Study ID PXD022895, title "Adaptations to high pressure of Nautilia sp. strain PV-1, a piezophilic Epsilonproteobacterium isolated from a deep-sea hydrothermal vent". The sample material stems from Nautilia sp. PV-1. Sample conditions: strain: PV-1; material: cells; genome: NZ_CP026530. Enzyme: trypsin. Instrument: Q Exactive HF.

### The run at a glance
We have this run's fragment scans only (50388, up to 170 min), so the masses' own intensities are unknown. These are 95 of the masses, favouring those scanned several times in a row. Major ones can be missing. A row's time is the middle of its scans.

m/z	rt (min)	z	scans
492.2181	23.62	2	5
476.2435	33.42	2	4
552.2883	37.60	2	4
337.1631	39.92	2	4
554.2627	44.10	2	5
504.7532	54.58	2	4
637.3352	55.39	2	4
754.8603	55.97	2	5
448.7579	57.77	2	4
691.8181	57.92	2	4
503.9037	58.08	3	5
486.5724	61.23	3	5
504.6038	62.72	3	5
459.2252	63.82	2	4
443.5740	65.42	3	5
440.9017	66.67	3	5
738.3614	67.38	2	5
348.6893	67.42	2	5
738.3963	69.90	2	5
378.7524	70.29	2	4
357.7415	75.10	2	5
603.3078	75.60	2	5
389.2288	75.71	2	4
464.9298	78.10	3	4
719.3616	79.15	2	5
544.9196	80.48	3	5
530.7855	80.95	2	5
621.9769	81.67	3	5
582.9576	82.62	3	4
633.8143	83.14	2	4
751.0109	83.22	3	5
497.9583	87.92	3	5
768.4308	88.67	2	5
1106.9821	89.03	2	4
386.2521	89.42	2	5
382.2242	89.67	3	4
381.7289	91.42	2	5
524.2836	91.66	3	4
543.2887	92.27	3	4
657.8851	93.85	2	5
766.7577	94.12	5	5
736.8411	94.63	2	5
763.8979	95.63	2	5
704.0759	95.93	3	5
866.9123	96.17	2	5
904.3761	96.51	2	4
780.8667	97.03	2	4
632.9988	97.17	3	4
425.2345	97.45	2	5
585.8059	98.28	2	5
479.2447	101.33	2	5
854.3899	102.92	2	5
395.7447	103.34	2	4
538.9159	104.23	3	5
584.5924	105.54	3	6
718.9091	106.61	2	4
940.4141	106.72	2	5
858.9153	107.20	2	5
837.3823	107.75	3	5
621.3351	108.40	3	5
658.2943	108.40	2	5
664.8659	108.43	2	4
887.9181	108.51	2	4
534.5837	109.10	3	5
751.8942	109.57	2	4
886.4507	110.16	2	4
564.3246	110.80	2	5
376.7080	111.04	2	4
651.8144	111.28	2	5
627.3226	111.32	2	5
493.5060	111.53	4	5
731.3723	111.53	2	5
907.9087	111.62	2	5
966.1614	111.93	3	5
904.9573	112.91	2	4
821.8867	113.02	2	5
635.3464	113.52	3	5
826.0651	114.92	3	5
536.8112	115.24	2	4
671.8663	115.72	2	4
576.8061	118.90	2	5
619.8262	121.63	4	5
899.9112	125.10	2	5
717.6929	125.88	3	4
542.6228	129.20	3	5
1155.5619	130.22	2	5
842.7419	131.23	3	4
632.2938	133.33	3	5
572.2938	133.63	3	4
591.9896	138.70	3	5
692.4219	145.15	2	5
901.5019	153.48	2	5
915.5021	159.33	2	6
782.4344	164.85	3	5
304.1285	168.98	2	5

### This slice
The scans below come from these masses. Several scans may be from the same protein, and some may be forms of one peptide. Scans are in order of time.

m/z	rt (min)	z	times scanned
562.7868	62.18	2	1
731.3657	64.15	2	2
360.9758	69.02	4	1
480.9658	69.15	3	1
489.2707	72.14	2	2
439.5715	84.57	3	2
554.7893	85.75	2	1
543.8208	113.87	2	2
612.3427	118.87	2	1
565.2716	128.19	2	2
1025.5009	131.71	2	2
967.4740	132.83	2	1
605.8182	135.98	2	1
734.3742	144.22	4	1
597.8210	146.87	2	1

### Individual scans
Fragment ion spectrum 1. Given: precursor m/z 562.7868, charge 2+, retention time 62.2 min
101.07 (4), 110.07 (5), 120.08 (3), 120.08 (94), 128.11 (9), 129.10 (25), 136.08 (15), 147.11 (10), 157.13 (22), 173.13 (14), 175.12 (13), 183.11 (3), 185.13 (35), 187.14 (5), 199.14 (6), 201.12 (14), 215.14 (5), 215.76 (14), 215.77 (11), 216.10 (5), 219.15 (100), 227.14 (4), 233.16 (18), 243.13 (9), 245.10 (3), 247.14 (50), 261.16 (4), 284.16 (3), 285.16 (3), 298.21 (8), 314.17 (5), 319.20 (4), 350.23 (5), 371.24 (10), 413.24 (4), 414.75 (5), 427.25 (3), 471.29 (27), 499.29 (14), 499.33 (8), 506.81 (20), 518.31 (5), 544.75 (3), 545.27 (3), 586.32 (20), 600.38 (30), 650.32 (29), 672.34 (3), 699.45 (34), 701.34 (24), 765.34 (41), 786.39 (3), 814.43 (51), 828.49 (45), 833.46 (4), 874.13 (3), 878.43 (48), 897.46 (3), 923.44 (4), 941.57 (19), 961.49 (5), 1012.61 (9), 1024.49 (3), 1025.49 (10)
Rank 1: VFLDSPM(ox)ATK
ID confidence: 0.99
Peak identities: 219.15 (a2) | 120.08 (immonium F) | 814.43 (y8-CH4SO) | 247.14 (b2) | 878.43 (y8) | 765.34 (y7) | 650.32 (y6) | 129.10 (y1-H2O) | 701.34 (y7-CH4SO) | 586.32 (y6-CH4SO) | 499.29 (y5-CH4SO) | 1025.49 (y9) | 147.11 (y1) | 319.20 (y3) | 545.27 (y5-H2O)
Further peaks fit a co-eluting peptide: IAIEVTKPVR (2+, m/z 563.35): 175.12 (y1) | 185.13 (b2) | 298.21 (b3) | 371.24 (y3) | 427.25 (b4) | 499.33 (y4) | 600.38 (y5) | 699.45 (y6) | 828.49 (y7) | 941.57 (y8) | 1012.61 (y9)

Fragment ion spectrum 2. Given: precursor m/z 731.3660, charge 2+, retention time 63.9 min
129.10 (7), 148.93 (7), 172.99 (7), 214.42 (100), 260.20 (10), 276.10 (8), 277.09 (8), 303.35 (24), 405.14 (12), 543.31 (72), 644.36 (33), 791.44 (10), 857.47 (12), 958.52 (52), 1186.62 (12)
Rank 1: AGM(ox)EVTNVTPGELK
ID confidence: 0.99
Peak identities: 543.31 (y5) | 958.52 (y9) | 644.36 (y6) | 1186.62 (y11) | 405.14 (b4) | 857.47 (y8) | 260.20 (y2) | 277.09 (int M(ox)E) | 276.10 (b3) | 129.10 (y1-H2O)

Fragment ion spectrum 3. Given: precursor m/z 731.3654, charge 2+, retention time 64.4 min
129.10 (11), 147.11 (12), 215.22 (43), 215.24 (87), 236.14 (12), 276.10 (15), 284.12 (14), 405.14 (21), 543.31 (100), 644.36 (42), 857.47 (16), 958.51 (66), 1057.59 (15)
Same precursor as scan 2 and at about the same time. Shared peaks include scan 2's b3, b4, y5, y6, y8 and y9.
Rank 1: AGM(ox)EVTNVTPGELK
ID confidence: 0.99
Peak identities: 543.31 (y5) | 958.51 (y9) | 644.36 (y6) | 405.14 (b4) | 857.47 (y8) | 276.10 (b3) | 1057.59 (y10) | 284.12 (int PGE) | 147.11 (y1) | 129.10 (y1-H2O)

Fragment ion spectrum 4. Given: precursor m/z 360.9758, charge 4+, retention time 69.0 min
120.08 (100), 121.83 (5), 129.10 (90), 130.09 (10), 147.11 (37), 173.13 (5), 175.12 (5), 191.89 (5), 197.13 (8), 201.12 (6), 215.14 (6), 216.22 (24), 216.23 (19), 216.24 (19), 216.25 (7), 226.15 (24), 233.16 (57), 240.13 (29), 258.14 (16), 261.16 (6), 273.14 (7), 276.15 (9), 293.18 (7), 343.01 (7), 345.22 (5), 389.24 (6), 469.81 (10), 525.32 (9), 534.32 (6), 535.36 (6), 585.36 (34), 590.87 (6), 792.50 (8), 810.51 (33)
Rank 1: IFLEKPKPVIEK
ID confidence: 0.99
Peak identities: 120.08 (immonium F) | 129.10 (y1-H2O) | 233.16 (a2) | 147.11 (y1) | 585.36 (y5) | 810.51 (y7) | 226.15 (int KP) | 258.14 (y2-H2O) | 469.81 (y8 2+) | 130.09 (y1-NH3) | 276.15 (y2) | 525.32 (y9-H2O 2+) | 197.13 (int PV) | 792.50 (y7-H2O) | 293.18 (y5 2+) | 261.16 (b2) | 590.87 (y10 2+) | 534.32 (y9 2+) | 389.24 (y3) | 535.36 (int PKPVI)

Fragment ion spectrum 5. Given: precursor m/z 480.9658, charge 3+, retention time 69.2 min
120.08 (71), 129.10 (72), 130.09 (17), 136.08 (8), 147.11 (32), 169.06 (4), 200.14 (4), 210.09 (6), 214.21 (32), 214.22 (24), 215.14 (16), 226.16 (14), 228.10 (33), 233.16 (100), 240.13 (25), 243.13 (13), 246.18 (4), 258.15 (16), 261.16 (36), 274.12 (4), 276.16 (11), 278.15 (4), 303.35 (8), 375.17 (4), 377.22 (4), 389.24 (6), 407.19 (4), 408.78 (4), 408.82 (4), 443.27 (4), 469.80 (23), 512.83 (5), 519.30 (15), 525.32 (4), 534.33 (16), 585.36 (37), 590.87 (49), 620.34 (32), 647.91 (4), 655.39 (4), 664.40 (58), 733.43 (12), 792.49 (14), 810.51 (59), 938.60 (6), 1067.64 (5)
Same neutral mass as scan 4, at another charge and at about the same time. Recurring here: that scan's y1, y2, y3, y5, y7, y8 2+, y9 2+ and y10 2+.
Rank 1: IFLEKPKPVIEK
ID confidence: 0.99
Peak identities: 233.16 (a2) | 129.10 (y1-H2O) | 120.08 (immonium F) | 810.51 (y7) | 664.40 (y11 2+) | 590.87 (y10 2+) | 585.36 (y5) | 261.16 (b2) | 147.11 (y1) | 469.80 (y8 2+) | 130.09 (y1-NH3) | 534.33 (y9 2+) | 215.14 (int LE-CO) | 258.15 (y2-H2O) | 792.49 (y7-H2O) | 226.16 (int KP) | 243.13 (int LE) | 276.16 (y2) | 938.60 (y8) | 389.24 (y3) | 1067.64 (y9) | 655.39 (y11-H2O 2+) | 525.32 (y9-H2O 2+) | 443.27 (y11 3+)

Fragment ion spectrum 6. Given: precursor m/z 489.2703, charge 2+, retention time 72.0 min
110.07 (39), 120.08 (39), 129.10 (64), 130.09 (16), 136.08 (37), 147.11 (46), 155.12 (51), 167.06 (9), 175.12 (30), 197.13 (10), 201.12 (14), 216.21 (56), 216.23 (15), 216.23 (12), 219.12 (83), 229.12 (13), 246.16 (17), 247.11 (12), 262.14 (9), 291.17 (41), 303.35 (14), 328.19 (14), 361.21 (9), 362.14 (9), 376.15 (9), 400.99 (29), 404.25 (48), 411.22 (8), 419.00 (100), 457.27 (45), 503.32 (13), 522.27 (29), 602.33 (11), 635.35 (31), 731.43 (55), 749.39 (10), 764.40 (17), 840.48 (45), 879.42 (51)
Rank 1: M(ox)VDIVLGSK
ID confidence: 0.99
Peak identities: 219.12 (a2) | 129.10 (y1-H2O) | 731.43 (y7) | 404.25 (y4) | 147.11 (y1) | 457.27 (precursor-CH4SO 2+) | 291.17 (y3) | 130.09 (y1-NH3) | 328.19 (int VDI) | 503.32 (y5) | 247.11 (b2) | 362.14 (b3) | 411.22 (b4-CH4SO)

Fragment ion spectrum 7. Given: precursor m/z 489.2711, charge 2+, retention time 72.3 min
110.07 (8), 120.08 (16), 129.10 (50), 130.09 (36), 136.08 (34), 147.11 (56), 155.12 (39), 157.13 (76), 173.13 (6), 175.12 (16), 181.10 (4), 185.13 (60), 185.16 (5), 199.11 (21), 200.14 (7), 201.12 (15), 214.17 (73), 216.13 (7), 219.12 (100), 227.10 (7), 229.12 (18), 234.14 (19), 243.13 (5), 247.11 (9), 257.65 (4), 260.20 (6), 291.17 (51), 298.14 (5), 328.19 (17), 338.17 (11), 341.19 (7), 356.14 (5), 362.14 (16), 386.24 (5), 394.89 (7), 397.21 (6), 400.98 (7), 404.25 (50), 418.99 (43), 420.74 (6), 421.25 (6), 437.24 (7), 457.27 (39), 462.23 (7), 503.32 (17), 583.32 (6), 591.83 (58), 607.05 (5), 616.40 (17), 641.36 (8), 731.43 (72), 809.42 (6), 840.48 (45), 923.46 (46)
The same precursor as scan 6 and at about the same time. Recurring here: that scan's b2, b3, y1, y3, y4, y5 and y7.
Rank 1: M(ox)VDIVLGSK
ID confidence: 0.99
Peak identities: 219.12 (a2) | 731.43 (y7) | 147.11 (y1) | 291.17 (y3) | 129.10 (y1-H2O) | 404.25 (y4) | 457.27 (precursor-CH4SO 2+) | 130.09 (y1-NH3) | 234.14 (y2) | 328.19 (int VDI) | 503.32 (y5) | 616.40 (y6) | 362.14 (b3) | 247.11 (b2) | 216.13 (y2-H2O) | 298.14 (b3-CH4SO) | 386.24 (y4-H2O)

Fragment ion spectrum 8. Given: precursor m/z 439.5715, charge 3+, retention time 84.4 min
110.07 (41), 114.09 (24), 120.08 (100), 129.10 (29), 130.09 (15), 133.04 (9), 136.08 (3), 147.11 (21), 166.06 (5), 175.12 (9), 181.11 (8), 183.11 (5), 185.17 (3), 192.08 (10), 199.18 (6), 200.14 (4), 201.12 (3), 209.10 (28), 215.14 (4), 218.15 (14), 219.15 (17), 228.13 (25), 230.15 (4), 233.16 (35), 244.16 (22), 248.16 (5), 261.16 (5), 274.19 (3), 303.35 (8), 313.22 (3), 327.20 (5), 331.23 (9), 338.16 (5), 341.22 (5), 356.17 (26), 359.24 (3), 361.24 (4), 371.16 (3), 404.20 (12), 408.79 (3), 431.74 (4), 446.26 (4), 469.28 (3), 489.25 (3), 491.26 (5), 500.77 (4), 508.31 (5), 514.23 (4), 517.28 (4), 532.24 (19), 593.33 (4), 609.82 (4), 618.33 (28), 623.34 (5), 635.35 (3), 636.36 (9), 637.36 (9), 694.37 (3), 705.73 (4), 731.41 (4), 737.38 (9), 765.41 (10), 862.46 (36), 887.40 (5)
Rank 1: VFAHPATFDIAK
ID confidence: 0.99
Peak identities: 120.08 (immonium F) | 110.07 (immonium H) | 862.46 (y8) | 129.10 (y1-H2O) | 356.17 (int FAH) | 147.11 (y1) | 532.24 (int PATFD) | 219.15 (a2) | 130.09 (y1-NH3) | 218.15 (y2) | 765.41 (y7) | 331.23 (y3) | 491.26 (y9-H2O 2+) | 446.26 (y4) | 200.14 (y2-H2O) | 431.74 (y8 2+) | 593.33 (y5) | 313.22 (y3-H2O) | 694.37 (y6) | 201.12 (y2-NH3)

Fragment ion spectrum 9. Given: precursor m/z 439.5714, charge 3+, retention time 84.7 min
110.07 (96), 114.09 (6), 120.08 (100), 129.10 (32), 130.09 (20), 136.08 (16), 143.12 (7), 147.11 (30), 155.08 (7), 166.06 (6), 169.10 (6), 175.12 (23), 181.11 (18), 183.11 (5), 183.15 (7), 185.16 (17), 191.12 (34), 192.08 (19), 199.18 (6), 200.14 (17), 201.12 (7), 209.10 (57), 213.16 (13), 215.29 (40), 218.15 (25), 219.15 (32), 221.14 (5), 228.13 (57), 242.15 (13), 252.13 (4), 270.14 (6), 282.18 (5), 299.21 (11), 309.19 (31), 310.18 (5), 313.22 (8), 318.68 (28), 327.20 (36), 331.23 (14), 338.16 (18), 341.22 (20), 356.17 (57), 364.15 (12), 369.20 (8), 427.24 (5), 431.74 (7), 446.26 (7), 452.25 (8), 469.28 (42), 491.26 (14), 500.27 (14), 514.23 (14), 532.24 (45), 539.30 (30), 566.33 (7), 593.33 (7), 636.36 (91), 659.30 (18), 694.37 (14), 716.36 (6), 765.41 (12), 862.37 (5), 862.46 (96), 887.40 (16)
Same precursor as scan 8 and at about the same time. Shared peaks include scan 8's y2, y3, y4, y5, y6, y7, y8 and y8 2+.
Rank 1: VFAHPATFDIAK
ID confidence: 0.99
Peak identities: 120.08 (immonium F) | 110.07 (immonium H) | 862.46 (y8) | 356.17 (int FAH) | 532.24 (int PATFD) | 219.15 (a2) | 129.10 (y1-H2O) | 147.11 (y1) | 218.15 (y2) | 130.09 (y1-NH3) | 200.14 (y2-H2O) | 694.37 (y6) | 491.26 (y9-H2O 2+) | 500.27 (y9 2+) | 331.23 (y3) | 364.15 (int TFD) | 765.41 (y7) | 313.22 (y3-H2O) | 593.33 (y5) | 431.74 (y8 2+) | 201.12 (y2-NH3) | 446.26 (y4) | 270.14 (int PAT) | 252.13 (int PAT-H2O)

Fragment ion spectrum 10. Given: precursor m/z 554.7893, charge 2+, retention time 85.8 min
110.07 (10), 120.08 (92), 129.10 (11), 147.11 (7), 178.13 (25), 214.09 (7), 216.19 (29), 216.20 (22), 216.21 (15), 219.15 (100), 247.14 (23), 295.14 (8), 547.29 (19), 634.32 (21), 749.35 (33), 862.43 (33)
Relative to scan 1, this peptide measures about 15.99 Da lighter. Shared peaks include scan 1's b2 and y1. Shifted by that mass: that scan's y6 to 634.32, y7 to 749.35, y8 to 862.43.
Rank 1: VFLDSPMATK
ID confidence: 0.99
Peak identities: 219.15 (a2) | 120.08 (immonium F) | 749.35 (y7) | 862.43 (y8) | 247.14 (b2) | 634.32 (y6) | 547.29 (y5) | 129.10 (y1-H2O) | 147.11 (y1)

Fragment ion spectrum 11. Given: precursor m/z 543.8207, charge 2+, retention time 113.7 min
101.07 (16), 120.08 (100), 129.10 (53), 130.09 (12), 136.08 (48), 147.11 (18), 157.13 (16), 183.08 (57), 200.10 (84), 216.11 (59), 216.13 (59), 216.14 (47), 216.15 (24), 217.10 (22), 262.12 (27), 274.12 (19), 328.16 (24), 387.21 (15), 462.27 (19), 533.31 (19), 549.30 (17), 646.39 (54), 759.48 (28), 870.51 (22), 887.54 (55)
Rank 1: AQQILC(cam)ILK
ID confidence: 0.99
Peak identities: 200.10 (b2) | 183.08 (b2-NH3) | 887.54 (y7) | 646.39 (y5) | 129.10 (y1-H2O) | 759.48 (y6) | 328.16 (b3) | 870.51 (y7-NH3) | 533.31 (y4) | 274.12 (int LC(cam)) | 147.11 (y1) | 101.07 (immonium Q) | 387.21 (int ILC(cam)) | 130.09 (y1-NH3)

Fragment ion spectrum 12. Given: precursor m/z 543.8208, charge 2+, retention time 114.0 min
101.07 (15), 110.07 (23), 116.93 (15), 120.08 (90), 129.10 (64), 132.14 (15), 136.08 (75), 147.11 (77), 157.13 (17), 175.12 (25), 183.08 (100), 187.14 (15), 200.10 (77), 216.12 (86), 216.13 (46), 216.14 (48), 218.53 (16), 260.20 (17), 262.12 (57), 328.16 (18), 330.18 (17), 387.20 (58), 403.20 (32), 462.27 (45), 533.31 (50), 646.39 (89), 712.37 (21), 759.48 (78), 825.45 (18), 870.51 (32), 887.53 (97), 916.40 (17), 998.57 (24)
Same precursor as scan 11 and at about the same time. Shared peaks include that scan's b2, b3, y1, y4, y5, y6 and y7.
Rank 1: AQQILC(cam)ILK
ID confidence: 0.99
Peak identities: 183.08 (b2-NH3) | 887.53 (y7) | 646.39 (y5) | 759.48 (y6) | 200.10 (b2) | 147.11 (y1) | 129.10 (y1-H2O) | 387.20 (int ILC(cam)) | 533.31 (y4) | 870.51 (y7-NH3) | 998.57 (y8-NH3) | 328.16 (b3) | 260.20 (y2) | 101.07 (immonium Q)

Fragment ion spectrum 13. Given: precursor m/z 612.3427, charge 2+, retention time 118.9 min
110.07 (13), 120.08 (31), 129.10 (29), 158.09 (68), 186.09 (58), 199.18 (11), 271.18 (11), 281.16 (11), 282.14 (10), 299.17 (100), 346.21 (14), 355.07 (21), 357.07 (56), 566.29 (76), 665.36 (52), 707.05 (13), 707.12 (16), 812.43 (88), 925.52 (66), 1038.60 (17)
Rank 1: NALLFVGYQAK
ID confidence: 0.99
Peak identities: 299.17 (b3) | 812.43 (y7) | 566.29 (y5) | 158.09 (a2) | 925.52 (y8) | 186.09 (b2) | 665.36 (y6) | 120.08 (immonium F) | 129.10 (y1-H2O) | 1038.60 (y9) | 346.21 (y3) | 281.16 (b3-H2O) | 271.18 (a3) | 282.14 (b3-NH3)

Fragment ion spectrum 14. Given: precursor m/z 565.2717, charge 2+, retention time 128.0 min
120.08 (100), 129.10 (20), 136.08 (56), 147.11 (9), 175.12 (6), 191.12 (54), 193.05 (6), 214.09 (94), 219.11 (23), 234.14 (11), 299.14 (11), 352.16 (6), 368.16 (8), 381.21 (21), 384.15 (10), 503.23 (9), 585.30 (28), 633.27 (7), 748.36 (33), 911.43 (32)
Rank 1: AFYYGFFSK
ID confidence: 0.98
Peak identities: 120.08 (immonium F) | 136.08 (immonium Y) | 191.12 (a2) | 748.36 (y6) | 911.43 (y7) | 585.30 (y5) | 219.11 (b2) | 381.21 (y3) | 129.10 (y1-H2O) | 234.14 (y2) | 384.15 (int YYG) | 147.11 (y1) | 368.16 (int YGF) | 352.16 (int GFF)

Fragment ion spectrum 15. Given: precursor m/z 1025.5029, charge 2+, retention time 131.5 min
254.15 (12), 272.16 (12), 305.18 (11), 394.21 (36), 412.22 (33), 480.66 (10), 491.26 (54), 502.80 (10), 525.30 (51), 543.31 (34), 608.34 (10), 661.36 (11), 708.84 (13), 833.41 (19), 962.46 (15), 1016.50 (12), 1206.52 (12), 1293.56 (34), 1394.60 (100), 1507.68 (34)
Rank 1: GTLSALITSDEEGDAVWGTK
ID confidence: 0.99
Peak identities: 1394.60 (y13) | 491.26 (y4) | 525.30 (b6-H2O) | 1507.68 (y14) | 1293.56 (y12) | 543.31 (b6) | 412.22 (b5-H2O) | 833.41 (y8) | 962.46 (y9) | 272.16 (b3) | 1206.52 (y11) | 254.15 (b3-H2O) | 1016.50 (precursor-H2O 2+) | 661.36 (y6) | 305.18 (y3)

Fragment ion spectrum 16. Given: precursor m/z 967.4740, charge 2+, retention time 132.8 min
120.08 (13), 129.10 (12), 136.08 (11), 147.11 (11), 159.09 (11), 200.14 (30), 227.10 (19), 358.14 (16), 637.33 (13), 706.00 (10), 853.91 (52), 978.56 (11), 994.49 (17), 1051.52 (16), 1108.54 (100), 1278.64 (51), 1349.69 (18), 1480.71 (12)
Rank 1: NIPEMAGLGGGSSDAAAFLR
ID confidence: 0.90
Peak identities: 1108.54 (y12) | 853.91 (y18 2+) | 1278.64 (y14) | 200.14 (a2) | 227.10 (int PE) | 1349.69 (y15) | 994.49 (y10) | 358.14 (int PEM) | 1051.52 (y11) | 120.08 (immonium F) | 1480.71 (y16)

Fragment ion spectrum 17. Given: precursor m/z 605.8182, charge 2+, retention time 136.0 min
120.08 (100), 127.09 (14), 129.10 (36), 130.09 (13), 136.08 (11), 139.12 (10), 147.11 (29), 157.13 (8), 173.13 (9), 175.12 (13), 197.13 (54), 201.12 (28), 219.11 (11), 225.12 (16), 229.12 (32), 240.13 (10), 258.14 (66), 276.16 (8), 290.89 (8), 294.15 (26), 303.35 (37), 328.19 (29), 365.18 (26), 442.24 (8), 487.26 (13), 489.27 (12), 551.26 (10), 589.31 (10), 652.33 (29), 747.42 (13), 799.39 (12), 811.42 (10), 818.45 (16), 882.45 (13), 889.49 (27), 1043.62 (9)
Rank 1: SGLAAFLWAM(ox)K
ID confidence: 0.99
Peak identities: 120.08 (immonium F) | 258.14 (b3) | 129.10 (y1-H2O) | 147.11 (y1) | 889.49 (y8-CH4SO) | 365.18 (y3) | 294.15 (y2) | 818.45 (y7-CH4SO) | 747.42 (y6-CH4SO) | 487.26 (y4-CH4SO) | 130.09 (y1-NH3) | 882.45 (y7) | 551.26 (y4) | 811.42 (y6) | 240.13 (b3-H2O)

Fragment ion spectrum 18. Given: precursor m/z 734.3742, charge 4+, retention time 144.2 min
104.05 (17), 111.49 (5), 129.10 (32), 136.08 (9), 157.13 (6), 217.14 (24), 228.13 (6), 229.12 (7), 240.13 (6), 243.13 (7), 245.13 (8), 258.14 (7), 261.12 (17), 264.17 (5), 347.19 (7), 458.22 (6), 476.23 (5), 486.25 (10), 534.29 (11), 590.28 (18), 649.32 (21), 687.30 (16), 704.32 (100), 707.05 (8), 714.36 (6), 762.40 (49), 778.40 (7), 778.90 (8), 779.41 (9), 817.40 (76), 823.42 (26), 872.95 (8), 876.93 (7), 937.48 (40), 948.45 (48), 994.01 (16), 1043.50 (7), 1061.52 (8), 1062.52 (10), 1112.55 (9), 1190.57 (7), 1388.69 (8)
Rank 1: not identified

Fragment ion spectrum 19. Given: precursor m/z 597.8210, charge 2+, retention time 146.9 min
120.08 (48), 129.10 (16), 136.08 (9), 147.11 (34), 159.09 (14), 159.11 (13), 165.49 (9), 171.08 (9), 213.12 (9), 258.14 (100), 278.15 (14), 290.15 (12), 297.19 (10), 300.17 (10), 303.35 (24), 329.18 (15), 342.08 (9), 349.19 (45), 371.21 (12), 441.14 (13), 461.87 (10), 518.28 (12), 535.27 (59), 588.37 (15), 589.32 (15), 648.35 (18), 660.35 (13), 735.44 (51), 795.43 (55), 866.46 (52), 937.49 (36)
Relative to scan 17, the neutral mass is about 15.99 Da lighter. Shared peaks include scan 17's b3 and y1. Shifted by that mass: that scan's y2 to 278.15, y3 to 349.19, y4 to 535.27, y6 to 795.43, y7 to 866.46.
Rank 1: SGLAAFLWAMK
ID confidence: 0.99
Peak identities: 258.14 (b3) | 535.27 (y4) | 795.43 (y6) | 866.46 (y7) | 120.08 (immonium F) | 349.19 (y3) | 937.49 (y8) | 147.11 (y1) | 648.35 (y5) | 129.10 (y1-H2O) | 329.18 (b4) | 159.09 (immonium W) | 278.15 (y2) | 290.15 (int AAF) | 371.21 (int LWA) | 518.28 (int AFLW) | 300.17 (int LW)

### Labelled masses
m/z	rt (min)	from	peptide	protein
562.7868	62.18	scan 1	VFLDSPM(ox)ATK	RNA-metabolising metallo-beta-lactamase (B9L960)
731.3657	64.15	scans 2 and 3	AGM(ox)EVTNVTPGELK	dapE
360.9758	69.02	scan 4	IFLEKPKPVIEK	Formate dehydrogenase-specific chaperone (B9L5Q8)
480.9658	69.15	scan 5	IFLEKPKPVIEK	Formate dehydrogenase-specific chaperone (B9L5Q8)
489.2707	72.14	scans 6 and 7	M(ox)VDIVLGSK	Formate dehydrogenase-specific chaperone (B9L5Q8)
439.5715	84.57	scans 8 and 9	VFAHPATFDIAK	RNA-metabolising metallo-beta-lactamase (B9L960)
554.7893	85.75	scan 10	VFLDSPMATK	RNA-metabolising metallo-beta-lactamase (B9L960)
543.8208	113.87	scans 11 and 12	AQQILC(cam)ILK	RNA-metabolising metallo-beta-lactamase (B9L960)
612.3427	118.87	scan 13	NALLFVGYQAK	RNA-metabolising metallo-beta-lactamase (B9L960)
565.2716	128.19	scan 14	AFYYGFFSK	Formate dehydrogenase-specific chaperone (B9L5Q8)
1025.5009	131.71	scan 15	GTLSALITSDEEGDAVWGTK	dapE
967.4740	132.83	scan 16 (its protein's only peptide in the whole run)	NIPEMAGLGGGSSDAAAFLR	ispE (rests on one peptide)
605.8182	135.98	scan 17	SGLAAFLWAM(ox)K	dapE
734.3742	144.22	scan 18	unlabelled	-
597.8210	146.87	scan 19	SGLAAFLWAMK	dapE

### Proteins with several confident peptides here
- Scans 1, 8, 9, 10, 11, 12 and 13: 4 peptides of RNA-metabolising metallo-beta-lactamase (NAMH_0765, B9L960, Nautilia profundicola). These scans cover residues 84-95, 259-267, 281-290 and 365-375 of its 466 residues.
- Scans 2, 3, 15, 17 and 19: 3 peptides of Succinyl-diaminopimelate desuccinylase (dapE, B9L8Q2, Nautilia profundicola). These scans cover residues 98-108, 115-134 and 230-243 of its 365 residues.
- Scans 4, 5, 6, 7 and 14: 3 peptides of Formate dehydrogenase-specific chaperone (NAMH_1303, B9L5Q8, Nautilia profundicola). These scans cover residues 11-19, 101-109 and 191-202 of its 245 residues.